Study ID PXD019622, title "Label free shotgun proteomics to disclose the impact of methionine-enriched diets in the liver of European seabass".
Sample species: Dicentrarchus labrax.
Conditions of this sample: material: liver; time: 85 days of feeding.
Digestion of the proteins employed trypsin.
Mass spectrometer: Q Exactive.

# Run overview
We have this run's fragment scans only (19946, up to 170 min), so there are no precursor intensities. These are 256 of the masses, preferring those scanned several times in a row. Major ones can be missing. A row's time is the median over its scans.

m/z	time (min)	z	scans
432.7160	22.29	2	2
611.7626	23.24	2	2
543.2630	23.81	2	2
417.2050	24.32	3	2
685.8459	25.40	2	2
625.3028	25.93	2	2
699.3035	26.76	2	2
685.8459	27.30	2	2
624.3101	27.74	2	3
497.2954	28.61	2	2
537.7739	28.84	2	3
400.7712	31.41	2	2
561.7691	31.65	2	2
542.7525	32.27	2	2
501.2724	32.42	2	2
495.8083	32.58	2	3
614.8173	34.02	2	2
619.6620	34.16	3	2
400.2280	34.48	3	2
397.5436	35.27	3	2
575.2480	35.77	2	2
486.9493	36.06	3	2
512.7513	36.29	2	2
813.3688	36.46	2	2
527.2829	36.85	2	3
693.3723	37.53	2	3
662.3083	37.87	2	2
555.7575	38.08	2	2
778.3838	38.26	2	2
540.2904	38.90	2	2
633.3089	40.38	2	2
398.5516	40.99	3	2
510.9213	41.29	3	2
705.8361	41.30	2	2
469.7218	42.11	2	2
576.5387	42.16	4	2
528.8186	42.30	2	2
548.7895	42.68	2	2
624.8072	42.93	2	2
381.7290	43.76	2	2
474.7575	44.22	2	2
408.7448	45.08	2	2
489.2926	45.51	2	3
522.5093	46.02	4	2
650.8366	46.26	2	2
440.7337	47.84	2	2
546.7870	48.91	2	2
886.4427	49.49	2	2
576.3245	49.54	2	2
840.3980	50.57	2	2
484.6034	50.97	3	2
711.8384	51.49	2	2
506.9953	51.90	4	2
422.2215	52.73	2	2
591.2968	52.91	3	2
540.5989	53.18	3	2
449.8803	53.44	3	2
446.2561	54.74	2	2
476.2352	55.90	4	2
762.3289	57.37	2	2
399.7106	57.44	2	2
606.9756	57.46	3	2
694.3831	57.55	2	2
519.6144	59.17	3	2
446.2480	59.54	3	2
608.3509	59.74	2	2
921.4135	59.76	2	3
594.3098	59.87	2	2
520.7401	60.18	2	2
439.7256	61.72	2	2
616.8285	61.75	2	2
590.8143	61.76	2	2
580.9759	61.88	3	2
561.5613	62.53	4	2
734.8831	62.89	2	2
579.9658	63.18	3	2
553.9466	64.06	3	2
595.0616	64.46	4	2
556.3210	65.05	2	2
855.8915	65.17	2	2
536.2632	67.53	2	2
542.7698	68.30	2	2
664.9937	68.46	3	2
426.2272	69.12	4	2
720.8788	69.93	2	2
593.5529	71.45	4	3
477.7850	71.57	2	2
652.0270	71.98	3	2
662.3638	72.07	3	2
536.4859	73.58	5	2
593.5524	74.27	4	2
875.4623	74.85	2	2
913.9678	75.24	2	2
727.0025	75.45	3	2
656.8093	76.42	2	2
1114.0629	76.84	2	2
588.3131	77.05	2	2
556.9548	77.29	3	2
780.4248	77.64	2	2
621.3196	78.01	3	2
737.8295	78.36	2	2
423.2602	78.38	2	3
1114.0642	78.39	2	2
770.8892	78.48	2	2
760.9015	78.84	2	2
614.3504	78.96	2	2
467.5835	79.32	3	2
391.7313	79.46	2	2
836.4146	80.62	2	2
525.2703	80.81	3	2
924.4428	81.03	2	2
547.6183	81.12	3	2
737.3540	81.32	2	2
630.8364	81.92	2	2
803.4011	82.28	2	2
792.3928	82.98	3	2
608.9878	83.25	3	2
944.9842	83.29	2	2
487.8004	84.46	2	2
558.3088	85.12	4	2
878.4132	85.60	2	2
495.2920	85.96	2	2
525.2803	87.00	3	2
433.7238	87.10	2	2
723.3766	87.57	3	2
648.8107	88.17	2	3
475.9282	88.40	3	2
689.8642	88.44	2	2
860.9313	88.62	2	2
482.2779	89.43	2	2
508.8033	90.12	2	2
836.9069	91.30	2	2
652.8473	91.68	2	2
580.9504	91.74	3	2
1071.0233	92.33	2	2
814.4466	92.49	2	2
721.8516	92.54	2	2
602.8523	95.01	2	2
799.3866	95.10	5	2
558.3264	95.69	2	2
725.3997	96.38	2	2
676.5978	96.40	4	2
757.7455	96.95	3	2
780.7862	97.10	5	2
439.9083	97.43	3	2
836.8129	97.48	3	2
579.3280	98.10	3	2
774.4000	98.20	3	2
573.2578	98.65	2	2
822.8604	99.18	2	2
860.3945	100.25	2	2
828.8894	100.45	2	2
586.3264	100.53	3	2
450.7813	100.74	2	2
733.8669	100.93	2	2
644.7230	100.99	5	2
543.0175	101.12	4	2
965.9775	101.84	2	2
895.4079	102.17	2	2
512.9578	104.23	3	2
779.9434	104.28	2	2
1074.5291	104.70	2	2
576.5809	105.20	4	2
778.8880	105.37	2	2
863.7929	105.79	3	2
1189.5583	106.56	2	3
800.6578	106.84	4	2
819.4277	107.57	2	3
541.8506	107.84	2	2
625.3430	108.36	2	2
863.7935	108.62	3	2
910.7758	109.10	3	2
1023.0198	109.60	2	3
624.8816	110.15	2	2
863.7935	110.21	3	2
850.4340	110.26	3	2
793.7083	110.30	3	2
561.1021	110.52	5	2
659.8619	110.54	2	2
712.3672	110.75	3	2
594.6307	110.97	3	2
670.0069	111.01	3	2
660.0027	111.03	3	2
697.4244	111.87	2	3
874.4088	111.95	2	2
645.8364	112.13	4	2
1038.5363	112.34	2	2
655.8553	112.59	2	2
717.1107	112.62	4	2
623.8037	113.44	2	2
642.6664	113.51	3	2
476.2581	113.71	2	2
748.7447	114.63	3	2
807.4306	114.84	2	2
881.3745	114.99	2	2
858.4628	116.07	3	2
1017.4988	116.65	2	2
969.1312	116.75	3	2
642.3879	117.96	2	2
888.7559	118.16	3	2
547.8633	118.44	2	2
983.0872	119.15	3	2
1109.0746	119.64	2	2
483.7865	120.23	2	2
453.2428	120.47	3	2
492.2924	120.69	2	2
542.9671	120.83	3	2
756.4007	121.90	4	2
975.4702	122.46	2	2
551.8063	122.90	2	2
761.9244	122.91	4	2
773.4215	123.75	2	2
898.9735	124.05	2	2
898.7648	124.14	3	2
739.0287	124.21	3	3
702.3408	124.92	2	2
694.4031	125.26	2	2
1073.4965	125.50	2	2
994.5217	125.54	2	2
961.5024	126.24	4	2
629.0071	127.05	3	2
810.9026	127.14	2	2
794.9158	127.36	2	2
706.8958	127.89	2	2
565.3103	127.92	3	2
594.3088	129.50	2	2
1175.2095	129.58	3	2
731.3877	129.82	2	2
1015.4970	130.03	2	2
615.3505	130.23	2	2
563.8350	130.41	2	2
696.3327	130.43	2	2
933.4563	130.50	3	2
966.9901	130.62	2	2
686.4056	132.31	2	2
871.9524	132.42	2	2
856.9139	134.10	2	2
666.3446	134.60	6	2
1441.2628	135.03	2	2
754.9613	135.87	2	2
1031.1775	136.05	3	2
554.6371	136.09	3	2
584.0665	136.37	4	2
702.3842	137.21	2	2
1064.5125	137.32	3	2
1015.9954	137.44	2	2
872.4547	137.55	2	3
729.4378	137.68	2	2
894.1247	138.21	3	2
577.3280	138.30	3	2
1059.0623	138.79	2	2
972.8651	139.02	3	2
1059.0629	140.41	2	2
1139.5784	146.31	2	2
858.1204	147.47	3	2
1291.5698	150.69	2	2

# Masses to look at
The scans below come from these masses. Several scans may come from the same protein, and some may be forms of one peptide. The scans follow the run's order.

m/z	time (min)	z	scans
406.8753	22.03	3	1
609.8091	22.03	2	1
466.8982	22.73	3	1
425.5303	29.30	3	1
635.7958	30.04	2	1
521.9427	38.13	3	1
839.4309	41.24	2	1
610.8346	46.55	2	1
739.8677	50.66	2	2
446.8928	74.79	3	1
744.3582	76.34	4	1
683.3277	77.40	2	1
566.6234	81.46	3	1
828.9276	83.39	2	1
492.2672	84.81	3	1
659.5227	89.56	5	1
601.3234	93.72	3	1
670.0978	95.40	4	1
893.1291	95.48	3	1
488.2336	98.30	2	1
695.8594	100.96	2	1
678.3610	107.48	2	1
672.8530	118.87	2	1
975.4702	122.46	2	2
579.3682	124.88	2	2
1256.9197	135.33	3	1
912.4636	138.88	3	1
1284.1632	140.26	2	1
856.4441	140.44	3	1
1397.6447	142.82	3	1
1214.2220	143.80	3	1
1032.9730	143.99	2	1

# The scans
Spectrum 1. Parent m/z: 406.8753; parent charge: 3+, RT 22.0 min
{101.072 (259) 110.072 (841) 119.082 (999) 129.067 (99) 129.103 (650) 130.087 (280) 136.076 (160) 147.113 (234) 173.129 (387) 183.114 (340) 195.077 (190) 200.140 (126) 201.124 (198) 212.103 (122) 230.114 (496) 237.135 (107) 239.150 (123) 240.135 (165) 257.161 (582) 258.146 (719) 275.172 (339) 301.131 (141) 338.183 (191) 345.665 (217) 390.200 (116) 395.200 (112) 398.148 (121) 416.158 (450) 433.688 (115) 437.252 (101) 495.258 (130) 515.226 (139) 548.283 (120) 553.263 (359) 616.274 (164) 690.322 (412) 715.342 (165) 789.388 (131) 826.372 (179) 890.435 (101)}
Ion assignments: 147.113 -> y1 +K; 275.172 -> y2 +Q; 390.200 -> y3 +D; 553.263 -> y4 +Y; 690.322 -> y5 +H; 345.665 -> y5^2; 789.388 -> y6 +V; 395.200 -> y6^2; 890.435 -> y7 +T; 495.258 -> y8^2 +V; 230.114 -> b2 +TQ; 129.103 -> y1-18; 130.087 -> y1-17; 257.161 -> y2-18; 258.146 -> y2-17; 212.103 -> b2-18; 173.129 -> int VT-28; 183.114 -> int VT-18; 201.124 -> int VT; 237.135 -> int VH; 301.131 -> int HY; 338.183 -> int TVH; 416.158 -> int HYD; 437.252 -> int VTVH; 515.226 -> int VHYD; 101.072 -> imm Q; 110.072 -> imm H; 136.076 -> imm Y
Best hit: TQVTVHYDQK, very high

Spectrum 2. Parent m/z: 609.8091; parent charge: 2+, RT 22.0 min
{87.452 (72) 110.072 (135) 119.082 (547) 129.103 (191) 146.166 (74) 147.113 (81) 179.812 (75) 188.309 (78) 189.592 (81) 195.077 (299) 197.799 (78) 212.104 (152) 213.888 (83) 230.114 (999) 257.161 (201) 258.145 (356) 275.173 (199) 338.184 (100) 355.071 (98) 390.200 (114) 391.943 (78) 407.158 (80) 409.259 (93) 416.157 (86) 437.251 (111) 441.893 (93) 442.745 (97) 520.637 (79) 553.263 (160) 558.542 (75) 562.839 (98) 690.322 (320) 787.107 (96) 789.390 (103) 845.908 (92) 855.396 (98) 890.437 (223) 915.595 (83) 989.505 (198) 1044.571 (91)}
Same neutral mass as scan 1, in a different charge state and at about the same time. Recurring here: scan 1's b2, y1, y2, y3, y4, y5, y6 and y7.
Ion assignments: 147.113 -> y1 +K; 275.173 -> y2 +Q; 390.200 -> y3 +D; 553.263 -> y4 +Y; 690.322 -> y5 +H; 789.390 -> y6 +V; 890.437 -> y7 +T; 989.505 -> y8 +V; 230.114 -> b2 +TQ; 129.103 -> y1-18; 257.161 -> y2-18; 258.145 -> y2-17; 212.104 -> b2-18; 338.184 -> int TVH; 407.158 -> int YDQ; 416.157 -> int HYD; 437.251 -> int VTVH; 110.072 -> imm H
Best hit: TQVTVHYDQK, very high

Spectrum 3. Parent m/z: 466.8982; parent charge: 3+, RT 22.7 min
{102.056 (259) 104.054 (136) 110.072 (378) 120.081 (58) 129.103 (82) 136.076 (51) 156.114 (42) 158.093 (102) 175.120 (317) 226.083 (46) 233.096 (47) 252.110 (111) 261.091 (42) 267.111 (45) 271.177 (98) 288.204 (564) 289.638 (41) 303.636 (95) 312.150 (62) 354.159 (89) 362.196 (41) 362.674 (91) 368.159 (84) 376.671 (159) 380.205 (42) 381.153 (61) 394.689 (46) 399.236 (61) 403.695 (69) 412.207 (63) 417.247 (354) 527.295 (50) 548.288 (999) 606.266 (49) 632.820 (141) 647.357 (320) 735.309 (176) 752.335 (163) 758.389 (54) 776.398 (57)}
Ion assignments: 175.120 -> y1 +R; 288.204 -> y2 +L; 417.247 -> y3 +E; 548.288 -> y4 +M; 647.357 -> y5 +V; 776.398 -> y6 +E; 380.205 -> b3 +KNH; 312.150 -> b5^2 +EN; 752.335 -> b6 +E; 376.671 -> b6^2; 158.093 -> y1-17; 271.177 -> y2-17; 399.236 -> y3-18; 758.389 -> y6-18; 362.196 -> b3-18; 606.266 -> b5-17; 303.636 -> b5-17^2; 735.309 -> b6-17; 368.159 -> b6-17^2; 233.096 -> int ME-28; 252.110 -> int NH; 261.091 -> int ME; 267.111 -> int HE; 381.153 -> int NHE; 102.056 -> imm E; 104.054 -> imm M; 110.072 -> imm H
Best hit: KNHENEVMELR, very high

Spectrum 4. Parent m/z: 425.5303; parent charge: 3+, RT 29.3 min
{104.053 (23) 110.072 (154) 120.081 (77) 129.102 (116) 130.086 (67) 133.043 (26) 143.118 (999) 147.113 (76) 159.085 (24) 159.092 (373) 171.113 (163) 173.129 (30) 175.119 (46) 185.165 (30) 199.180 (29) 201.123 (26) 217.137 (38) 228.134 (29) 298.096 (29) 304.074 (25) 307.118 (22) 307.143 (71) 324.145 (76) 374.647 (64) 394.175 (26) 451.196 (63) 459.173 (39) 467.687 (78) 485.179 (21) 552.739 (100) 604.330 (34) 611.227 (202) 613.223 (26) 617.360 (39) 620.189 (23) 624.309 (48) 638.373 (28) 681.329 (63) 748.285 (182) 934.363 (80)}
Ion assignments: 147.113 -> y1 +K; 307.143 -> y2 +C[+57.0215]; 394.175 -> y3 +S; 451.196 -> y4 +G; 611.227 -> y5 +C[+57.0215]; 748.285 -> y6 +H; 374.647 -> y6^2; 934.363 -> y7 +W; 467.687 -> y7^2; 552.739 -> y9^2 +GI; 171.113 -> b2 +AV; 228.134 -> b3 +G; 129.102 -> y1-18; 130.086 -> y1-17; 459.173 -> y7-17^2; 143.118 -> a2; 298.096 -> int HC[+57.0215]; 324.145 -> int WH; 110.072 -> imm H; 133.043 -> imm C(cam); 159.092 -> imm W
Best hit: AVGIWHC[+57.0215]GSC[+57.0215]K, very high

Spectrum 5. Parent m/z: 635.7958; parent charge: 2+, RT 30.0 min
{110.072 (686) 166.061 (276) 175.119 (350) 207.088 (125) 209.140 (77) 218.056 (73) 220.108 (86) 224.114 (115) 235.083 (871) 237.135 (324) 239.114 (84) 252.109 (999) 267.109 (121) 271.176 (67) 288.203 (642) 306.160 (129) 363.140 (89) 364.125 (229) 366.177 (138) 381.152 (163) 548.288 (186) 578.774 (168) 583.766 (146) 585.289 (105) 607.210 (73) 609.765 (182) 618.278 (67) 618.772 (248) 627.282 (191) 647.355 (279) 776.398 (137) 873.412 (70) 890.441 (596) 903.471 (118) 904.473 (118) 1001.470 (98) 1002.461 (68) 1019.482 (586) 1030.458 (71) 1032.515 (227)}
Against scan 3, this peptide measures about 128.10 Da lighter. Shared peaks include scan 3's y1, y2, y4, y5 and y6. Shifted by that mass: scan 3's b3 to 252.109 (b2 here).
Ion assignments: 175.119 -> y1 +R; 288.203 -> y2 +L; 548.288 -> y4 +ME; 647.355 -> y5 +V; 776.398 -> y6 +E; 890.441 -> y7 +N; 1019.482 -> y8 +E; 578.774 -> y9^2 +H; 252.109 -> b2 +NH; 381.152 -> b3 +E; 271.176 -> y2-17; 873.412 -> y7-17; 1001.470 -> y8-18; 1002.461 -> y8-17; 235.083 -> b2-17; 363.140 -> b3-18; 364.125 -> b3-17; 607.210 -> b5-17; 224.114 -> a2; 627.282 -> prec-17^2; 239.114 -> int HE-28; 267.109 -> int HE; 110.072 -> imm H
Best hit: NHENEVMELR, very high

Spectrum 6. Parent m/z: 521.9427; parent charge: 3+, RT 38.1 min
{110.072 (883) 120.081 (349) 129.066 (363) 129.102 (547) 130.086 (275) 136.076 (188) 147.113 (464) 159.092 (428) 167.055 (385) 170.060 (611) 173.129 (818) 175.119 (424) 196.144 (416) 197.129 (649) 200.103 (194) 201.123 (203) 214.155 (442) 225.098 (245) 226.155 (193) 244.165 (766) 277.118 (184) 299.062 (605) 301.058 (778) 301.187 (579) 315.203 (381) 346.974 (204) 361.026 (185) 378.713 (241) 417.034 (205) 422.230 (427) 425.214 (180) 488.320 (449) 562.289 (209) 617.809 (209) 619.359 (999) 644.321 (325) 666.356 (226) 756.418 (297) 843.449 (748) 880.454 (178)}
Ion assignments: 147.113 -> y1 +K; 244.165 -> y2 +P; 315.203 -> y3 +A; 644.321 -> y6 +DVD; 880.454 -> y8 +HV; 562.289 -> y11^2 +SGV; 129.102 -> y1-18; 130.086 -> y1-17; 226.155 -> y2-18; 617.809 -> y12-17^2; 666.356 -> b7-18; 214.155 -> a2; 110.072 -> imm H
Best hit: QIAQSGVHVDVDAPK, high

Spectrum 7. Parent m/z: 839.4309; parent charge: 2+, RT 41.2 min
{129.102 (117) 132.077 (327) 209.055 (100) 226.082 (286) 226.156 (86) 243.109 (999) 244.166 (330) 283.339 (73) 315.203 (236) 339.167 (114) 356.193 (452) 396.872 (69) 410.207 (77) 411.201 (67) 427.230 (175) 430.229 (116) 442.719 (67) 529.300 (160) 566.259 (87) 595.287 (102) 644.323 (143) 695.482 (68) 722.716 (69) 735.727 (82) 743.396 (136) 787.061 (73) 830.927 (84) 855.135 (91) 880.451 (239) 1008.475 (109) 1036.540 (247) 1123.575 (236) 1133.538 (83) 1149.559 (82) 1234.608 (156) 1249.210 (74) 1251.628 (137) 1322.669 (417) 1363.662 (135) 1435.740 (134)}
Compared with scan 6, the neutral mass is about 114.04 Da heavier. Shared peaks include that scan's y2, y3, y6 and y8.
Ion assignments: 244.166 -> y2 +PK; 315.203 -> y3 +A; 430.229 -> y4 +D; 529.300 -> y5 +V; 644.323 -> y6 +D; 743.396 -> y7 +V; 880.451 -> y8 +H; 1036.540 -> y10 +GV; 1123.575 -> y11 +S; 1251.628 -> y12 +Q; 1322.669 -> y13 +A; 1435.740 -> y14 +I; 243.109 -> b2 +NQ; 356.193 -> b3 +I; 427.230 -> b4 +A; 1149.559 -> b11; 1363.662 -> b13 +VD; 129.102 -> y1-18; 226.156 -> y2-18; 1234.608 -> y12-17; 226.082 -> b2-17; 339.167 -> b3-17; 410.207 -> b4-17; 830.927 -> prec-17^2
Best hit: NQIAQSGVHVDVDAPK, very high

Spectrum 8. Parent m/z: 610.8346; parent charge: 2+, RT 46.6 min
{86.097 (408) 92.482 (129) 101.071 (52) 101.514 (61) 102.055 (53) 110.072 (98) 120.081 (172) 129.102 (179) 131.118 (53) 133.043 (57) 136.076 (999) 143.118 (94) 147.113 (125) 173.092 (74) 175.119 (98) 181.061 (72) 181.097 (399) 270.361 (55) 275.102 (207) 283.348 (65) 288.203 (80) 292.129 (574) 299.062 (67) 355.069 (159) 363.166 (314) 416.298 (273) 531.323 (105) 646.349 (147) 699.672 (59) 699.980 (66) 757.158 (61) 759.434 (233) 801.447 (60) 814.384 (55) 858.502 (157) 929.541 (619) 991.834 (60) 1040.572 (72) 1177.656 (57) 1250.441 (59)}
Ion assignments: 147.113 -> y1 +K; 416.298 -> y3 +LR; 531.323 -> y4 +D; 646.349 -> y5 +D; 759.434 -> y6 +L; 858.502 -> y7 +V; 929.541 -> y8 +A; 292.129 -> b2 +YQ; 363.166 -> b3 +A; 129.102 -> y1-18; 1040.572 -> y9-17; 275.102 -> b2-17; 86.097 -> imm L/I; 101.071 -> imm Q; 136.076 -> imm Y
Best hit: YQAVLDDLRK, very high

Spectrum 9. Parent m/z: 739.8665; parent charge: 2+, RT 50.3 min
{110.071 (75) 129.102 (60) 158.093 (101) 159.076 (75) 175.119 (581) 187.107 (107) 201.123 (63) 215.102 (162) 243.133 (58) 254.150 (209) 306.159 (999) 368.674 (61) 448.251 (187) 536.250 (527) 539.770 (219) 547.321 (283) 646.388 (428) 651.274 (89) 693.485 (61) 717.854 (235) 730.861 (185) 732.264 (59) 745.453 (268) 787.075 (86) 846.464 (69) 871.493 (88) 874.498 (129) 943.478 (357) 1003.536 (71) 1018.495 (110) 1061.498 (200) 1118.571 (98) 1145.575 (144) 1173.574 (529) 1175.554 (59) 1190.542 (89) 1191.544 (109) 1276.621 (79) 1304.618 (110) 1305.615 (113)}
Ion assignments: 175.119 -> y1 +R; 306.159 -> y2 +M; 536.250 -> y4 +TE; 651.274 -> y5 +D; 539.770 -> y9^2; 159.076 -> b2 +AS; 943.478 -> b9; 1173.574 -> b11 +TE; 1304.618 -> b12 +M; 158.093 -> y1-17; 1061.498 -> y9-17; 1190.542 -> y10-17; 254.150 -> b3-18; 1145.575 -> a11; 1276.621 -> a12; 730.861 -> prec-18^2; 201.123 -> int SL; 243.133 -> int LE; 1191.544 -> y10-17 M+1; 1305.615 -> b12 M+1
Best hit: ASLEGTLRDTEMR, very high

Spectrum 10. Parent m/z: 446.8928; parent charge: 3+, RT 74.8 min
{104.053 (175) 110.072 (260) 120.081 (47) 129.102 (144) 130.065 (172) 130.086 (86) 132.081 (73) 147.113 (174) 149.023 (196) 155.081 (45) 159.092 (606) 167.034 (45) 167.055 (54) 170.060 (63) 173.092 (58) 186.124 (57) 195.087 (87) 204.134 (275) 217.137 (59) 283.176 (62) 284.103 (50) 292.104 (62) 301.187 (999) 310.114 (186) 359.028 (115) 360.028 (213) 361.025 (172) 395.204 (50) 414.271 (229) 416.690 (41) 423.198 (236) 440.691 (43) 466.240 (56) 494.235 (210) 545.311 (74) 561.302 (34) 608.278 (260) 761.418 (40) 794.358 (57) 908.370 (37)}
Ion assignments: 147.113 -> y1 +K; 204.134 -> y2 +G; 301.187 -> y3 +P; 414.271 -> y4 +I; 545.311 -> y5 +M; 195.087 -> b2 +HG; 310.114 -> b3 +D; 423.198 -> b4 +L; 494.235 -> b5 +A; 608.278 -> b6 +N; 794.358 -> b7 +W; 129.102 -> y1-18; 130.086 -> y1-17; 186.124 -> y2-18; 283.176 -> y3-18; 292.104 -> b3-18; 908.370 -> b8-17; 395.204 -> a4; 466.240 -> a5; 155.081 -> int PG; 104.053 -> imm M; 110.072 -> imm H; 159.092 -> imm W
Best hit: HGDLANWMIPGK, very high

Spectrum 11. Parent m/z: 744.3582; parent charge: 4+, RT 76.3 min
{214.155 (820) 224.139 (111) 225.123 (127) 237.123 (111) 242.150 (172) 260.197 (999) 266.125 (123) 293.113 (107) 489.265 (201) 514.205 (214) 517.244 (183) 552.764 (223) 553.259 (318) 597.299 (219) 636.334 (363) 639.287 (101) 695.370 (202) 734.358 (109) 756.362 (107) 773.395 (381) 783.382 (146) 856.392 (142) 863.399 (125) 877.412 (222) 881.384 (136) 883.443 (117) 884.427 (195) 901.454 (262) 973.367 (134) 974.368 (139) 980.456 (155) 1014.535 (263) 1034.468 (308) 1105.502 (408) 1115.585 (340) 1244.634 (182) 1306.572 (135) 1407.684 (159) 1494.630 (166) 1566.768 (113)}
Ion assignments: 260.197 -> y2 +IK; 489.265 -> y4 +ND; 636.334 -> y5 +F; 773.395 -> y6 +H; 901.454 -> y7 +Q; 1014.535 -> y8 +I; 1115.585 -> y9 +T; 1244.634 -> y10 +E; 1407.684 -> y11 +Y; 783.382 -> y13^2 +GT; 877.412 -> y15^2 +GM; 242.150 -> b2 +QI; 756.362 -> y6-17; 883.443 -> y7-18; 884.427 -> y7-17; 224.139 -> b2-18; 225.123 -> b2-17; 597.299 -> b6-18; 734.358 -> b7-18; 863.399 -> b8-17; 1034.468 -> b10-17; 517.244 -> b10-18^2; 1105.502 -> b11-17; 552.764 -> b11-18^2; 553.259 -> b11-17^2; 214.155 -> a2; 266.125 -> int QH; 293.113 -> int YE; 514.205 -> int HFND
Best hit: QIGSTQHQGNAVGMGTYETIQHFNDIK, high

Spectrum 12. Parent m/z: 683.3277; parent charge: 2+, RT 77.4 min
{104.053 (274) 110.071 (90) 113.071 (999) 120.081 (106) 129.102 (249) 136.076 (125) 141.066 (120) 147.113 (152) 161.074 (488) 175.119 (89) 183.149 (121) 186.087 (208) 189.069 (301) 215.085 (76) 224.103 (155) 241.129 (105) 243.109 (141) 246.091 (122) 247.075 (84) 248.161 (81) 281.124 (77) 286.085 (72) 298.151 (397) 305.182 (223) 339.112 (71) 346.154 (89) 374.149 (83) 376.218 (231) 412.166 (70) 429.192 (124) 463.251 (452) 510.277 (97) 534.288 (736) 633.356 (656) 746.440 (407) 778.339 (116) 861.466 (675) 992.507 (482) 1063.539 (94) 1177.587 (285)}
Ion assignments: 147.113 -> y1 +K; 248.161 -> y2 +T; 305.182 -> y3 +G; 376.218 -> y4 +A; 463.251 -> y5 +S; 534.288 -> y6 +A; 633.356 -> y7 +V; 746.440 -> y8 +L; 861.466 -> y9 +D; 992.507 -> y10 +M; 1063.539 -> y11 +A; 1177.587 -> y13 +GG; 189.069 -> b2 +GM; 246.091 -> b3 +G; 374.149 -> b5 +GA; 129.102 -> y1-18; 161.074 -> a2; 346.154 -> a5; 186.087 -> int GGA; 247.075 -> int MD; 104.053 -> imm M
Best hit: GMGGAMDLVASAGTK, very high

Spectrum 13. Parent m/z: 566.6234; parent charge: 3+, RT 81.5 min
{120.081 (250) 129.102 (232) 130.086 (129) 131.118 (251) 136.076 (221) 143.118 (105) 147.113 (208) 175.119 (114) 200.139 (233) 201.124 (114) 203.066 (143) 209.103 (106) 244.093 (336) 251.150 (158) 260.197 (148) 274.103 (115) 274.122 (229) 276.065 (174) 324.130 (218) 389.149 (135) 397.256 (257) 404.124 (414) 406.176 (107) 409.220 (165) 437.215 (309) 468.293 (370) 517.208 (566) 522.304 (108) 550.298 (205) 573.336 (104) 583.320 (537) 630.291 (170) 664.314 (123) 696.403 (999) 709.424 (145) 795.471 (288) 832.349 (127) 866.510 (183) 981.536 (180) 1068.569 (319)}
Ion assignments: 147.113 -> y1 +K; 260.197 -> y2 +L; 397.256 -> y3 +H; 468.293 -> y4 +A; 583.320 -> y5 +D; 696.403 -> y6 +L; 795.471 -> y7 +V; 866.510 -> y8 +A; 981.536 -> y9 +D; 1068.569 -> y10 +S; 274.122 -> b2 +IC[+57.0215]; 389.149 -> b3 +D; 517.208 -> b4 +Q; 630.291 -> b5 +I; 832.349 -> b7 +SD; 129.102 -> y1-18; 130.086 -> y1-17; 201.124 -> int IS; 203.066 -> int SD; 209.103 -> int AH; 244.093 -> int DQ; 251.150 -> int HL; 274.103 -> int SDA; 276.065 -> int C[+57.0215]D; 324.130 -> int DAH; 404.124 -> int C[+57.0215]DQ; 437.215 -> int LDAH
Best hit: IC[+57.0215]DQISDAVLDAHLK, very high

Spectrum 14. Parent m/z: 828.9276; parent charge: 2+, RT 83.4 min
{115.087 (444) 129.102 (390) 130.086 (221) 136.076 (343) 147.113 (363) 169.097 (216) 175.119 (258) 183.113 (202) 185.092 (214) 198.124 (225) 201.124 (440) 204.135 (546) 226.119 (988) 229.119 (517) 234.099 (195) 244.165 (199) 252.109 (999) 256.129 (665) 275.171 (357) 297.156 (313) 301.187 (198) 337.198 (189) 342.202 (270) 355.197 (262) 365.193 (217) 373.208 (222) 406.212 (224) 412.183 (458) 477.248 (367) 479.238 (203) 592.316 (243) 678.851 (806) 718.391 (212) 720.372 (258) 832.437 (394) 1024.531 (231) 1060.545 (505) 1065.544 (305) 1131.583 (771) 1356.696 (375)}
Ion assignments: 147.113 -> y1 +K; 720.372 -> y7; 252.109 -> b3 +GGH; 365.193 -> b4 +I; 479.238 -> b5 +N; 592.316 -> b6 +L; 1065.544 -> b11; 129.102 -> y1-18; 130.086 -> y1-17; 234.099 -> b3-18; 337.198 -> a4
Best hit: GGHINLTMLGAMQVSK, high

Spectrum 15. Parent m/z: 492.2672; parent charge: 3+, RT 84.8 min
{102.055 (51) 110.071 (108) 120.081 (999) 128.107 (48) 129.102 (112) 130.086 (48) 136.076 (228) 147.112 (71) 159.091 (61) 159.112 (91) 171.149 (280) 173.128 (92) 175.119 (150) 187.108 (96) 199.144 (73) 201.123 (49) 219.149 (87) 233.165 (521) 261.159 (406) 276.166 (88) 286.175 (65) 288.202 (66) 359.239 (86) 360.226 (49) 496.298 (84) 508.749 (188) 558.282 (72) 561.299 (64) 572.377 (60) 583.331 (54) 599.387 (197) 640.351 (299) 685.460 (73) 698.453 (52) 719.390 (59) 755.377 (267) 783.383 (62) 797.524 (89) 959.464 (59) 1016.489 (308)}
Ion assignments: 175.119 -> y1 +R; 288.202 -> y2 +L; 359.239 -> y3 +A; 496.298 -> y4 +H; 583.331 -> y5 +S; 640.351 -> y6 +G; 755.377 -> y7 +D; 959.464 -> y9 +GF; 1016.489 -> y10 +G; 508.749 -> y10^2; 558.282 -> y11^2 +V; 261.159 -> b2 +LF; 360.226 -> b3 +V; 233.165 -> a2; 171.149 -> int VV-28; 199.144 -> int VV; 110.071 -> imm H; 120.081 -> imm F
Best hit: LFVVGGFDGSHALR, very high

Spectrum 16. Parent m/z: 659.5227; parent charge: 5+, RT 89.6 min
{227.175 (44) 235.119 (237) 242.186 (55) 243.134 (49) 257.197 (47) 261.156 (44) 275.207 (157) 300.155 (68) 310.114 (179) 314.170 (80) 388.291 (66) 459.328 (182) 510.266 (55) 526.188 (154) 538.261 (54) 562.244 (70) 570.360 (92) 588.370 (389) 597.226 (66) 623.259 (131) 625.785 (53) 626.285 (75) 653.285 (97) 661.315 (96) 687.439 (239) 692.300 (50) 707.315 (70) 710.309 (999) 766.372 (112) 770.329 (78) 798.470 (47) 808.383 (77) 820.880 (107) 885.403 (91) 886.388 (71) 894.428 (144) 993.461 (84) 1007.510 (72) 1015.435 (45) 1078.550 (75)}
Ion assignments: 275.207 -> y2 +KK; 388.291 -> y3 +I; 459.328 -> y4 +A; 588.370 -> y5 +E; 687.439 -> y6 +V; 538.261 -> b5; 710.309 -> b7 +GD; 257.197 -> y2-18; 570.360 -> y5-18; 798.470 -> y7-17; 692.300 -> b7-18; 510.266 -> a5; 235.119 -> int PH; 242.186 -> int IK; 243.134 -> int LE; 300.155 -> int VEA; 310.114 -> int HGD; 314.170 -> int EAI; 623.259 -> int PHLC[+57.0215]D; 770.329 -> int PHLC[+57.0215]DF
Best hit: LASEHGDPHLC[+57.0215]DFLETHYLNEQVEAIKK, high

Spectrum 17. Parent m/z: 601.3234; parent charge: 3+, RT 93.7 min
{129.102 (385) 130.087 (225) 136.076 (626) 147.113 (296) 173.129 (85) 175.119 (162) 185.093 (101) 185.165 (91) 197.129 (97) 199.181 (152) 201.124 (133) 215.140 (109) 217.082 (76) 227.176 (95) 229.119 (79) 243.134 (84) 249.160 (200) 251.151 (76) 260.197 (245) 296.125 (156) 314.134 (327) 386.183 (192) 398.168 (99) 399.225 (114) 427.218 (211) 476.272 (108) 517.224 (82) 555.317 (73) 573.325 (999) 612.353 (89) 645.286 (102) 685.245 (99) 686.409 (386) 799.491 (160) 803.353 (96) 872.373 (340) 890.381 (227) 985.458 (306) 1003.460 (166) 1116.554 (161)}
Ion assignments: 147.113 -> y1 +K; 260.197 -> y2 +I; 476.272 -> y4 +SE; 573.325 -> y5 +P; 686.409 -> y6 +L; 799.491 -> y7 +L; 386.183 -> b3 +TFH; 517.224 -> b4 +M; 645.286 -> b5 +Q; 803.353 -> b7 +TG; 890.381 -> b8 +S; 1003.460 -> b9 +L; 1116.554 -> b10 +L; 129.102 -> y1-18; 130.087 -> y1-17; 555.317 -> y5-18; 872.373 -> b8-18; 985.458 -> b9-18; 173.129 -> int SL-28; 185.093 -> int PS; 199.181 -> int LL-28; 201.124 -> int SL; 215.140 -> int EI-28; 217.082 -> int SE; 227.176 -> int LL; 243.134 -> int EI; 296.125 -> int PSE-18; 314.134 -> int PSE; 427.218 -> int LPSE
Best hit: TFHMQTGSLLLPSEIK, very high

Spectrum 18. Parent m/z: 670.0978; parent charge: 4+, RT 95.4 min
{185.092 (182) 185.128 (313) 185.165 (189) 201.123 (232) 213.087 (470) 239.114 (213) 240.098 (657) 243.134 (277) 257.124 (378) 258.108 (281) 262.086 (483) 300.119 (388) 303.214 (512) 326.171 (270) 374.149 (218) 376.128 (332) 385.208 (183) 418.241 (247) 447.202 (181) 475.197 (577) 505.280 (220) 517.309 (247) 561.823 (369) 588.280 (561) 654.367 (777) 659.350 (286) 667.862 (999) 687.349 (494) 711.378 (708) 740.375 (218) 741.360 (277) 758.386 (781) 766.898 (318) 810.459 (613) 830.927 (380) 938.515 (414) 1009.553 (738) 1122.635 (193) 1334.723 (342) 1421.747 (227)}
Ion assignments: 303.214 -> y2 +RK; 418.241 -> y3 +D; 517.309 -> y4 +V; 654.367 -> y5 +H; 810.459 -> y7 +GV; 938.515 -> y8 +Q; 1009.553 -> y9 +A; 505.280 -> y9^2; 1122.635 -> y10 +I; 561.823 -> y10^2; 1334.723 -> y12 +PD; 667.862 -> y12^2; 1421.747 -> y13 +S; 711.378 -> y13^2; 262.086 -> b2 +TC[+57.0215]; 376.128 -> b3 +N; 475.197 -> b4 +V; 588.280 -> b5 +L; 687.349 -> b6 +V; 758.386 -> b7 +A; 659.350 -> y12-17^2; 766.898 -> y14-17^2; 830.927 -> y15-17^2; 740.375 -> b7-18; 741.360 -> b7-17; 447.202 -> a4; 185.092 -> int SP; 185.128 -> int AL; 213.087 -> int PD; 240.098 -> int EQ-18; 243.134 -> int LE; 257.124 -> int QQ; 258.108 -> int EQ; 300.119 -> int SPD; 326.171 -> int PDI; 374.149 -> int C[+57.0215]NV
Best hit: TC[+57.0215]NVLVALEQQSPDIAQGVHVDRK, very high

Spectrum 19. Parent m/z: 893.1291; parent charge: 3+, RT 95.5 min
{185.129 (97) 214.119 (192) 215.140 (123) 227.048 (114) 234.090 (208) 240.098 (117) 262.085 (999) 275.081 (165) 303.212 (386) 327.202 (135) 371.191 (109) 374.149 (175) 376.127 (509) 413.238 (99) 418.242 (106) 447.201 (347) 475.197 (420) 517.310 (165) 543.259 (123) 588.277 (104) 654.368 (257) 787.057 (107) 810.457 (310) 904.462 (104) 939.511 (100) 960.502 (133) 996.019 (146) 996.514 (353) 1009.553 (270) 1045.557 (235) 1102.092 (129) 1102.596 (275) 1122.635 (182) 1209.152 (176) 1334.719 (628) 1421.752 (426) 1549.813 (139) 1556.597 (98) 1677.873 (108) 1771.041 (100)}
Same neutral mass as scan 18, in a different charge state and at about the same time. Shared peaks include scan 18's y3, y4, y5, y7, y9, y10, y12 and y13.
Ion assignments: 303.212 -> y2 +RK; 418.242 -> y3 +D; 517.310 -> y4 +V; 654.368 -> y5 +H; 810.457 -> y7 +GV; 1009.553 -> y9 +AQ; 1122.635 -> y10 +I; 1334.719 -> y12 +PD; 1421.752 -> y13 +S; 1549.813 -> y14 +Q; 1677.873 -> y15 +Q; 960.502 -> y17^2 +LE; 996.019 -> y18^2 +A; 1045.557 -> y19^2 +V; 1102.092 -> y20^2 +L; 262.085 -> b2 +TC[+57.0215]; 376.127 -> b3 +N; 475.197 -> b4 +V; 588.277 -> b5 +L; 234.090 -> a2; 447.201 -> a4; 185.129 -> int AL; 214.119 -> int NV; 275.081 -> int C[+57.0215]N; 327.202 -> int NVL; 371.191 -> int LEQ; 374.149 -> int C[+57.0215]NV; 413.238 -> int VALE; 1102.596 -> y20^2 M+1
Best hit: TC[+57.0215]NVLVALEQQSPDIAQGVHVDRK, very high

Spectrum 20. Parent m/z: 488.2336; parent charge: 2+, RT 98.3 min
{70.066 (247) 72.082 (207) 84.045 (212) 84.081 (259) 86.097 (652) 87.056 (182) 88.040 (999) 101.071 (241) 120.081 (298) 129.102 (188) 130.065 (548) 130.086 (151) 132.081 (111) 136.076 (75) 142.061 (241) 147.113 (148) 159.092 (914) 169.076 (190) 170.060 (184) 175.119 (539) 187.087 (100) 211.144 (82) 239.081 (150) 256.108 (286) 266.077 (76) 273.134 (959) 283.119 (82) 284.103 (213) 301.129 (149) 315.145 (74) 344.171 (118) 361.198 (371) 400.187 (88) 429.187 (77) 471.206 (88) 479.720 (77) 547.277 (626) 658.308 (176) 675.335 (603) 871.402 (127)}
Ion assignments: none made
Best hit: no reliable match

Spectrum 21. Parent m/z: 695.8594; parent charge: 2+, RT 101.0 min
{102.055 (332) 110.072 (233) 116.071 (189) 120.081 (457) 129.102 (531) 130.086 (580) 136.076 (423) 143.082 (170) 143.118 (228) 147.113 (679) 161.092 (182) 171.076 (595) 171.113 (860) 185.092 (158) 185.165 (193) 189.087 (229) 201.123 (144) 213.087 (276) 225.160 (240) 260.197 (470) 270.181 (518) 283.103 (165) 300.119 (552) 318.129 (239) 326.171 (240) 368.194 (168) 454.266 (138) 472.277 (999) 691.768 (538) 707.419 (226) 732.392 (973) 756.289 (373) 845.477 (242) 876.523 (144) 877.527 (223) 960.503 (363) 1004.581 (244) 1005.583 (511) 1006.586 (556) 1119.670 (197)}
Ion assignments: 147.113 -> y1 +K; 260.197 -> y2 +L; 472.277 -> y4 +PD; 732.392 -> y6 +PY; 845.477 -> y7 +L; 960.503 -> y8 +D; 189.087 -> b2 +ST; 318.129 -> b3 +E; 129.102 -> y1-18; 130.086 -> y1-17; 454.266 -> y4-18; 171.076 -> b2-18; 300.119 -> b3-18; 161.092 -> a2; 185.092 -> int PD-28; 213.087 -> int PD; 326.171 -> int DLP; 102.055 -> imm E; 136.076 -> imm Y
Best hit: STELDLPYPDLK, very high

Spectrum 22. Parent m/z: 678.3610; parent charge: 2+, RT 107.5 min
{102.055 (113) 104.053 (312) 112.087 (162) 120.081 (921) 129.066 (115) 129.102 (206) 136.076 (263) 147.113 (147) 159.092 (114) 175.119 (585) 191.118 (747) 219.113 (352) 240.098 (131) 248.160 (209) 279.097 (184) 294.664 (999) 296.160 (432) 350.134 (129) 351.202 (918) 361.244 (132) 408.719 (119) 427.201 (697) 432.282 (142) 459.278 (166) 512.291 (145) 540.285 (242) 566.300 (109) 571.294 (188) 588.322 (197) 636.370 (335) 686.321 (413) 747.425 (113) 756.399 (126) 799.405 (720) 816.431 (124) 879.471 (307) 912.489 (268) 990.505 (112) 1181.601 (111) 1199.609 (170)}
Ion assignments: 175.119 -> y1 +R; 459.278 -> y3 +QR; 588.322 -> y4 +E; 816.431 -> y6 +LD; 408.719 -> y6^2; 566.300 -> y9^2 +AMI; 296.160 -> b3 +[-17.0265]-QLA; 427.201 -> b4 +M; 540.285 -> b5 +I; 1181.601 -> b10; 571.294 -> y4-17; 686.321 -> y5-17; 799.405 -> y6-17; 912.489 -> y7-17; 512.291 -> a5; 102.055 -> imm E; 104.053 -> imm M; 112.087 -> imm R-17
Best hit: [-17.0265]-QLAMILDEQRR, very high
Further peaks fit a co-eluting peptide: AFEQGWGFALTK, 2+, precursor 677.84. Ions: 147.113 -> y1; 219.113 -> b2; 248.160 -> y2; 361.244 -> y3; 432.282 -> y4; 636.370 -> y6; 879.471 -> y8

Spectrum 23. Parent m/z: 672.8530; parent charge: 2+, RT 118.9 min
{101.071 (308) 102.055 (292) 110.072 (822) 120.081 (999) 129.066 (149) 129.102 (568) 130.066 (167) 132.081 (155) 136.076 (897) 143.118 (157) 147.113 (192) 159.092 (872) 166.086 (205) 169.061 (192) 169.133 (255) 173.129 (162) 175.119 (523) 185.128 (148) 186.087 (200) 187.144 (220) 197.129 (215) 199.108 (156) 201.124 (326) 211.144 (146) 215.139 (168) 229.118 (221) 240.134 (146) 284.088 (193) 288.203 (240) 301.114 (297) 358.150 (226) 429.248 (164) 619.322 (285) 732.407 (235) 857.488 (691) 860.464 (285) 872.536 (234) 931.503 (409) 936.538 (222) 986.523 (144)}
Ion assignments: 175.119 -> y1 +R; 288.203 -> y2 +I; 619.322 -> y5 +MAE; 732.407 -> y6 +I; 860.464 -> y7 +Q; 931.503 -> y8 +A; 186.087 -> b2 +GQ; 301.114 -> b3 +D; 169.061 -> b2-17; 284.088 -> b3-17; 101.071 -> imm Q; 102.055 -> imm E
Best hit: GQDLAQIMAEIR, very high

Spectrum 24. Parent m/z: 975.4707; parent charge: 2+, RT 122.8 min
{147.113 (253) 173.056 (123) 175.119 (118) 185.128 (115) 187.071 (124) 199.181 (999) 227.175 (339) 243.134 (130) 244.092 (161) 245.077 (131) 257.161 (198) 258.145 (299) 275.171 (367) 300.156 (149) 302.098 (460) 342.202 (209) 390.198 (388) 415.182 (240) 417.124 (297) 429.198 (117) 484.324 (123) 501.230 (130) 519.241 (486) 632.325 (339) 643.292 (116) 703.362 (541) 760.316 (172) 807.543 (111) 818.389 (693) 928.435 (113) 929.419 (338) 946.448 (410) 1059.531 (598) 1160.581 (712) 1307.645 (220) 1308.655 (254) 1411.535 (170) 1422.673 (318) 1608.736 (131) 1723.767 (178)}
Ion assignments: 147.113 -> y1 +K; 275.171 -> y2 +Q; 390.198 -> y3 +D; 519.241 -> y4 +E; 632.325 -> y5 +L; 703.362 -> y6 +A; 818.389 -> y7 +D; 946.448 -> y8 +Q; 1059.531 -> y9 +L; 1160.581 -> y10 +T; 1307.645 -> y11 +F; 1422.673 -> y12 +D; 1608.736 -> y14 +GE; 1723.767 -> y15 +D; 227.175 -> b2 +LL; 342.202 -> b3 +D; 643.292 -> b6 +GED; 257.161 -> y2-18; 258.145 -> y2-17; 501.230 -> y4-18; 928.435 -> y8-18; 929.419 -> y8-17; 199.181 -> a2; 173.056 -> int DG; 185.128 -> int AL; 187.071 -> int GE; 243.134 -> int LE; 244.092 -> int QD; 245.077 -> int ED; 300.156 -> int DAL; 302.098 -> int DGE; 415.182 -> int LDGE; 417.124 -> int DGED; 429.198 -> int DALE; 1308.655 -> y11 M+1
Best hit: LLDGEDFTLQDALEDQK, very high

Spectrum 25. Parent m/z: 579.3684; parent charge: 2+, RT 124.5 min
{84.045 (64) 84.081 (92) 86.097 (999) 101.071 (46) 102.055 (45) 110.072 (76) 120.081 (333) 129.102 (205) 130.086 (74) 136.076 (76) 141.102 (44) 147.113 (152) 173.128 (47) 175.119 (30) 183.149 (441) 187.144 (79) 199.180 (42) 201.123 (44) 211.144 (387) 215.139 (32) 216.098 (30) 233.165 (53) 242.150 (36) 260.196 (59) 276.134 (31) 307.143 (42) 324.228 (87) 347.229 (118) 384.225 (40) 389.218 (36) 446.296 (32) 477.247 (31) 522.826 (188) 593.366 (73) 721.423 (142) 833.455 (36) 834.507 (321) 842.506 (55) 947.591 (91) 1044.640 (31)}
Ion assignments: 147.113 -> y1 +K; 260.196 -> y2 +I; 347.229 -> y3 +S; 446.296 -> y4 +V; 593.366 -> y5 +F; 721.423 -> y6 +Q; 834.507 -> y7 +L; 947.591 -> y8 +I; 1044.640 -> y9 +P; 522.826 -> y9^2; 211.144 -> b2 +LP; 324.228 -> b3 +I; 129.102 -> y1-18; 130.086 -> y1-17; 183.149 -> a2; 173.128 -> int SI-28; 201.123 -> int SI; 242.150 -> int LQ; 276.134 -> int QF; 389.218 -> int LQF; 84.045 -> imm Q-17; 84.081 -> imm K-17; 86.097 -> imm L/I; 101.071 -> imm Q; 120.081 -> imm F
Best hit: LPILQFVSIK, very high

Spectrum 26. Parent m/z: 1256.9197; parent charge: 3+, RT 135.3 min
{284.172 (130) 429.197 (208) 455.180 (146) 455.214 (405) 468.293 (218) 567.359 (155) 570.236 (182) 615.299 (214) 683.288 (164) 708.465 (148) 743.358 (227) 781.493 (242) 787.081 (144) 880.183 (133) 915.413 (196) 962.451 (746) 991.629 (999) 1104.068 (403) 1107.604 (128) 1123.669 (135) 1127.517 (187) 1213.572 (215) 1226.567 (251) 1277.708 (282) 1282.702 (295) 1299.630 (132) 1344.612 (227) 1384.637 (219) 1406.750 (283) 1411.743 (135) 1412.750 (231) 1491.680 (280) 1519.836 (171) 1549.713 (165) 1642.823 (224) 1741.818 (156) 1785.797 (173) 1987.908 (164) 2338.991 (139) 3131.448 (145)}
Ion assignments: 284.172 -> y2 +HK; 468.293 -> y4 +LA; 567.359 -> y5 +V; 781.493 -> y7 +TI; 991.629 -> y9 +PL; 1282.702 -> y11 +C[+57.0215]M; 1411.743 -> y12 +E; 615.299 -> b5; 743.358 -> b7 +GA; 915.413 -> b9 +GD; 1213.572 -> b12 +QGL; 1344.612 -> b13 +M; 1491.680 -> b14 +F; 1412.750 -> y12 M+1
Best hit: KEEDIGAGDQGLMFGYATDETEEC[+57.0215]MPLTIVLAHK, high

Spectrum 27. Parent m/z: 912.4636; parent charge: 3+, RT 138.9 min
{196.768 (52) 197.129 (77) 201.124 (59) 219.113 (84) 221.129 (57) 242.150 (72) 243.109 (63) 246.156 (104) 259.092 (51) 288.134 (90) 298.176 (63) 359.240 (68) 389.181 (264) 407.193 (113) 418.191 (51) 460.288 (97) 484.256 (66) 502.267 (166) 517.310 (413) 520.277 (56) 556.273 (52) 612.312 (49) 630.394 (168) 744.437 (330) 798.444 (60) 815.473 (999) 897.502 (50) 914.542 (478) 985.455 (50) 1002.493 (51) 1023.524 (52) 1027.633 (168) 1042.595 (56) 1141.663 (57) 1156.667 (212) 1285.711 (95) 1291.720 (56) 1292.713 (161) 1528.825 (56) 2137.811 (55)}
Ion assignments: 246.156 -> y2 +AR; 359.240 -> y3 +I; 460.288 -> y4 +T; 517.310 -> y5 +G; 630.394 -> y6 +L; 744.437 -> y7 +N; 815.473 -> y8 +A; 914.542 -> y9 +V; 1027.633 -> y10 +L; 1156.667 -> y11 +E; 1285.711 -> y12 +E; 407.193 -> b4; 520.277 -> b5 +I; 798.444 -> y8-17; 288.134 -> b3-18; 389.181 -> b4-18; 502.267 -> b5-18; 1002.493 -> b10-18; 242.150 -> int IQ; 243.109 -> int NQ; 259.092 -> int EE
Best hit: GTFTIQDTGVGMNQEELVANLGTIAR, very high

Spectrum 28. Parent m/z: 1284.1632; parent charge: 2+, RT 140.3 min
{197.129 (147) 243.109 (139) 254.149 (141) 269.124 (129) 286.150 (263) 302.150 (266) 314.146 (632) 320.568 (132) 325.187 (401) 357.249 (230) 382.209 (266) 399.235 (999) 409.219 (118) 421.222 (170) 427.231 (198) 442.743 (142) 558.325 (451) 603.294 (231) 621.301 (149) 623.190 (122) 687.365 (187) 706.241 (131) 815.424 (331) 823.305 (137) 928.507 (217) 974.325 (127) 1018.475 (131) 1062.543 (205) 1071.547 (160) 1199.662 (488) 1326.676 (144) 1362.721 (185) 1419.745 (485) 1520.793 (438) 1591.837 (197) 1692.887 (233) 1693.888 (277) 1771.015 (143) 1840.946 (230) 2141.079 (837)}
Ion assignments: 357.249 -> y3 +PIK; 558.325 -> y6 +GGS; 687.365 -> y7 +E; 815.424 -> y8 +Q; 928.507 -> y9 +I; 1199.662 -> y12 +GTL; 1362.721 -> y13 +Y; 1419.745 -> y14 +G; 1520.793 -> y15 +T; 1591.837 -> y16 +A; 1692.887 -> y17 +T; 2141.079 -> y21; 314.146 -> b5; 427.231 -> b6 +I; 1062.543 -> y21-17^2; 409.219 -> b6-18; 286.150 -> a5; 399.235 -> a6; 243.109 -> int GGAG; 302.150 -> int PGF; 325.187 -> int GIPG; 621.301 -> int PGFFTA; 1693.888 -> y17 M+1
Best hit: AGGAGIPGFFTATGYGTLIQEGGSPIK, very high

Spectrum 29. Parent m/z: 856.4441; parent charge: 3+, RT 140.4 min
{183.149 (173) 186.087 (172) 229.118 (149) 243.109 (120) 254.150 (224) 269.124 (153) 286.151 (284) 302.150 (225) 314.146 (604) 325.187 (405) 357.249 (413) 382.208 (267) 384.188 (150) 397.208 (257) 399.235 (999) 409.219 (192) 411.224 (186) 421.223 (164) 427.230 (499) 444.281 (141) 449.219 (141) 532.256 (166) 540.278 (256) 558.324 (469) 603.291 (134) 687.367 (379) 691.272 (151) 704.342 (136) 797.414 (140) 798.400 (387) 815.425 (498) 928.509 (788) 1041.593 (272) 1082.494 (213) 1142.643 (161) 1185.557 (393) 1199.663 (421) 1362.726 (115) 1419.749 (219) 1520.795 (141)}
The same neutral mass as scan 28, in a different charge state and at about the same time. The peaks in common include that scan's y6, y7, y8, y9, y12, y13, y14 and y15.
Ion assignments: 357.249 -> y3 +PIK; 444.281 -> y4 +S; 558.324 -> y6 +GG; 687.367 -> y7 +E; 815.425 -> y8 +Q; 928.509 -> y9 +I; 1041.593 -> y10 +L; 1142.643 -> y11 +T; 1199.663 -> y12 +G; 1362.726 -> y13 +Y; 1419.749 -> y14 +G; 1520.795 -> y15 +T; 186.087 -> b3 +AGG; 314.146 -> b5 +AG; 427.230 -> b6 +I; 797.414 -> y8-18; 798.400 -> y8-17; 409.219 -> b6-18; 286.151 -> a5; 399.235 -> a6; 243.109 -> int GGAG; 302.150 -> int PGF; 325.187 -> int GIPG; 449.219 -> int PGFF
Best hit: AGGAGIPGFFTATGYGTLIQEGGSPIK, very high

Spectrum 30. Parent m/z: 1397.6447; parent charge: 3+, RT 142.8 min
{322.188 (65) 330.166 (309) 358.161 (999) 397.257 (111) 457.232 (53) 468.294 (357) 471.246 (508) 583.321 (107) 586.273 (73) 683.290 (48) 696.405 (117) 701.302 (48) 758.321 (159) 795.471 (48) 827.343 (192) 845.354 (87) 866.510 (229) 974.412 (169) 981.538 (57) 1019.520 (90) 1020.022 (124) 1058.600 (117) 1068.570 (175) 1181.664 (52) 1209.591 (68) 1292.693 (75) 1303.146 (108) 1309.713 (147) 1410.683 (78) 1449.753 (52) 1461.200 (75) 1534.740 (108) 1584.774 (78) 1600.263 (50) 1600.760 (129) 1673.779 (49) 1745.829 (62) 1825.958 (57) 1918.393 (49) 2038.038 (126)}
Against scan 13, this peptide measures about 2493.06 Da heavier. Shared peaks include that scan's y3, y4, y5, y6, y7, y8, y9 and y10.
Ion assignments: 397.257 -> y3 +HLK; 468.294 -> y4 +A; 583.321 -> y5 +D; 696.405 -> y6 +L; 795.471 -> y7 +V; 866.510 -> y8 +A; 981.538 -> y9 +D; 1068.570 -> y10 +S; 1181.664 -> y11 +I; 1309.713 -> y12 +Q; 1584.774 -> y14 +C[+57.0215]D; 1825.958 -> y16 +KI; 2038.038 -> y18 +PD; 1019.520 -> y18^2; 1209.591 -> y22^2; 1410.683 -> y26^2; 1461.200 -> y27^2 +T; 1534.740 -> y28^2 +F; 1600.263 -> y29^2 +M; 1673.779 -> y30^2 +F; 1745.829 -> y32^2 +GS; 358.161 -> b3 +[+42.0106]-SDL; 471.246 -> b4 +L; 586.273 -> b5 +D; 701.302 -> b6 +D; 758.321 -> b7 +G; 845.354 -> b8 +S; 1292.693 -> y12-17; 683.290 -> b6-18; 827.343 -> b8-18; 974.412 -> b9-18; 330.166 -> a3; 322.188 -> int AHL; 457.232 -> int DLLD; 1020.022 -> y18^2 M+1; 1600.760 -> y29^2 M+1
Best hit: [+42.0106]-SDLLDDGSFMFTSESVGEGHPDKIC[+57.0215]DQISDAVLDAHLK, very high

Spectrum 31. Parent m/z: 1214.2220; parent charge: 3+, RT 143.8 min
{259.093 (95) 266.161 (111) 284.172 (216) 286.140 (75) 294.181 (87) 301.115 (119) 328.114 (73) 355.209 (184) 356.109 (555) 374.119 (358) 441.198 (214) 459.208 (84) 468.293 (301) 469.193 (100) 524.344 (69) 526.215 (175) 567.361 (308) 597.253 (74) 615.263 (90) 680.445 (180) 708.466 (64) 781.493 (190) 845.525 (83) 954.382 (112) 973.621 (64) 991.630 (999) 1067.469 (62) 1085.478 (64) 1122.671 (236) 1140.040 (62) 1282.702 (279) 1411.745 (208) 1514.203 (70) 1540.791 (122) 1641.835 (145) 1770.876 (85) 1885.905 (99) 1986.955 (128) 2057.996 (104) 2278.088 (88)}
Against scan 26, the neutral mass is about 128.09 Da lighter. The peaks in common include that scan's y2, y4, y5, y7, y9, y11 and y12. Moved by the same mass: that scan's b7 to 615.263 (b6 here), b12 to 1085.478 (b11 here).
Ion assignments: 284.172 -> y2 +HK; 355.209 -> y3 +A; 468.293 -> y4 +L; 567.361 -> y5 +V; 680.445 -> y6 +I; 781.493 -> y7 +T; 991.630 -> y9 +PL; 1122.671 -> y10 +M; 1282.702 -> y11 +C[+57.0215]; 1411.745 -> y12 +E; 1540.791 -> y13 +E; 1641.835 -> y14 +T; 1770.876 -> y15 +E; 1885.905 -> y16 +D; 1986.955 -> y17 +T; 2057.996 -> y18 +A; 2278.088 -> y20 +GY; 259.093 -> b2 +EE; 374.119 -> b3 +D; 615.263 -> b6 +IGA; 1085.478 -> b11; 266.161 -> y2-18; 973.621 -> y9-18; 356.109 -> b3-18; 469.193 -> b4-18; 526.215 -> b5-18; 597.253 -> b6-18; 954.382 -> b10-18; 1067.469 -> b11-18; 286.140 -> int DIG; 301.115 -> int GDQ; 524.344 -> int PLTIV
Best hit: EEDIGAGDQGLMFGYATDETEEC[+57.0215]MPLTIVLAHK, very high

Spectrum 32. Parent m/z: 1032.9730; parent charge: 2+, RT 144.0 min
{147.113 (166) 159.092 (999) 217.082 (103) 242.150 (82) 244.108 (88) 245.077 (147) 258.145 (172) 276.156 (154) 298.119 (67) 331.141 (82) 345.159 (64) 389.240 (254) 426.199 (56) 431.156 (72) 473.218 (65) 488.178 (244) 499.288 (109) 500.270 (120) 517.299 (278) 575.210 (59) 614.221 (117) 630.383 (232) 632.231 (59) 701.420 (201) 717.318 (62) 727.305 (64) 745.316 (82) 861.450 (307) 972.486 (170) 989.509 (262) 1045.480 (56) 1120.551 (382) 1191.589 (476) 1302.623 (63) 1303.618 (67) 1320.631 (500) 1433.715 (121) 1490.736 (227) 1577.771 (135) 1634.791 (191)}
Ion assignments: 147.113 -> y1 +K; 276.156 -> y2 +E; 389.240 -> y3 +L; 517.299 -> y4 +Q; 630.383 -> y5 +L; 701.420 -> y6 +A; 861.450 -> y7 +C[+57.0215]; 989.509 -> y8 +Q; 1120.551 -> y9 +M; 1191.589 -> y10 +A; 1320.631 -> y11 +E; 1433.715 -> y12 +L; 1490.736 -> y13 +G; 1577.771 -> y14 +S; 1634.791 -> y15 +G; 245.077 -> b2 +DE; 431.156 -> b3 +W; 488.178 -> b4 +G; 575.210 -> b5 +S; 632.231 -> b6 +G; 745.316 -> b7 +L; 258.145 -> y2-18; 499.288 -> y4-18; 500.270 -> y4-17; 972.486 -> y8-17; 1302.623 -> y11-18; 614.221 -> b6-18; 727.305 -> b7-18; 217.082 -> a2; 717.318 -> a7; 242.150 -> int LQ; 244.108 -> int WG; 331.141 -> int WGS; 345.159 -> int C[+57.0215]AL; 473.218 -> int QC[+57.0215]AL; 159.092 -> imm W; 1303.618 -> y11-18 M+1
Best hit: DEWGSGLEAMQC[+57.0215]ALQLEK, very high

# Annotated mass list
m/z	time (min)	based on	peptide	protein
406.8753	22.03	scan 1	TQVTVHYDQK	mat1a
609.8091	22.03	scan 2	TQVTVHYDQK	mat1a
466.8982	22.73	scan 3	KNHENEVMELR	Keratin 18a, tandem duplicate 1 (A0A8P4KAR8) (or a close relative)
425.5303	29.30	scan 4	AVGIWHC[+57.0215]GSC[+57.0215]K	Zgc:171772 (A0A8C4IFM3)
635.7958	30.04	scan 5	NHENEVMELR	Keratin 18a, tandem duplicate 1 (A0A8P4KAR8) (or a close relative)
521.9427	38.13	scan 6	QIAQSGVHVDVDAPK	Keratin 18a, tandem duplicate 1 (A0A8P4KAR8) (or a close relative)
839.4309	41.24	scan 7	NQIAQSGVHVDVDAPK	Keratin 18a, tandem duplicate 1 (A0A8P4KAR8) (or a close relative)
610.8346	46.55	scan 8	YQAVLDDLRK	Keratin 18a, tandem duplicate 1 (A0A8P4KAR8) (or a close relative)
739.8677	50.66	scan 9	ASLEGTLRDTEMR	Keratin 18a, tandem duplicate 1 (A0A8P4KAR8) (or a close relative)
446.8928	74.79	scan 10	HGDLANWMIPGK	oxct1a
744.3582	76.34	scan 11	QIGSTQHQGNAVGMGTYETIQHFNDIK	lman1
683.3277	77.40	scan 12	GMGGAMDLVASAGTK	oxct1a
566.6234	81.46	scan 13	IC[+57.0215]DQISDAVLDAHLK	mat1a
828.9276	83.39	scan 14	GGHINLTMLGAMQVSK	oxct1a
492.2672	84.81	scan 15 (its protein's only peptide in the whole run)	LFVVGGFDGSHALR	ivns1abpa (rests on one peptide)
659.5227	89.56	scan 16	LASEHGDPHLC[+57.0215]DFLETHYLNEQVEAIKK	Ferritin (A0A8C4NT77)
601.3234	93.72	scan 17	TFHMQTGSLLLPSEIK	XRCC6
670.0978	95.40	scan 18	TC[+57.0215]NVLVALEQQSPDIAQGVHVDRK	mat1a
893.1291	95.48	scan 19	TC[+57.0215]NVLVALEQQSPDIAQGVHVDRK	mat1a
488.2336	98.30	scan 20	unknown	-
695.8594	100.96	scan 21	STELDLPYPDLK	ampd2a
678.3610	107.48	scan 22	[-17.0265]-QLAMILDEQRR	lman1
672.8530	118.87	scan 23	GQDLAQIMAEIR	Keratin 18a, tandem duplicate 1 (A0A8P4KAR8) (or a close relative)
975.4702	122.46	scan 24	LLDGEDFTLQDALEDQK	Keratin 18a, tandem duplicate 1 (A0A8P4KAR8) (or a close relative)
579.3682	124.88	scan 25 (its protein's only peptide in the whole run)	LPILQFVSIK	nudt9 (rests on one peptide)
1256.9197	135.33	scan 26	KEEDIGAGDQGLMFGYATDETEEC[+57.0215]MPLTIVLAHK	mat1a
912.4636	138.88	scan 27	GTFTIQDTGVGMNQEELVANLGTIAR	trap1
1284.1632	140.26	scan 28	AGGAGIPGFFTATGYGTLIQEGGSPIK	oxct1a
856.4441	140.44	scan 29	AGGAGIPGFFTATGYGTLIQEGGSPIK	oxct1a
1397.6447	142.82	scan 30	[+42.0106]-SDLLDDGSFMFTSESVGEGHPDKIC[+57.0215]DQISDAVLDAHLK	mat1a
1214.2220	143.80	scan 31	EEDIGAGDQGLMFGYATDETEEC[+57.0215]MPLTIVLAHK	mat1a
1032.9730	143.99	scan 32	DEWGSGLEAMQC[+57.0215]ALQLEK	Ferritin (A0A8C4NT77)

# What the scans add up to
- Scans 1, 2, 13, 18, 19, 26, 30 and 31: 6 peptides of S-adenosylmethionine synthase (mat1a, A0A8C4D990). These scans cover residues 2-39, 95-151 and 174-183 of its 387 residues.
- Scans 3, 5, 6, 7, 8, 9, 23 and 24: 8 peptides of Keratin 18a, tandem duplicate 1 (LOC127377292, A0A8P4KAR8). These scans cover residues 135-144, 221-259, 324-336 and 389-405 of its 433 residues.
- Scans 10, 12, 14, 28 and 29: 4 peptides of Succinyl-CoA:3-ketoacid-coenzyme A transferase (oxct1a, A0A8C4H571). These scans cover residues 159-185, 403-430 and 434-448 of its 530 residues.
- Scans 11 and 22: 2 peptides of Lectin, mannose-binding, 1 (lman1, A0A8C4H2J1). These scans cover residues 347-357 and 413-439 of its 527 residues.
- Scans 16 and 32: 2 peptides of Ferritin (LOC127355820, A0A8C4NT77). These scans cover residues 92-109 and 121-148 of its 180 residues.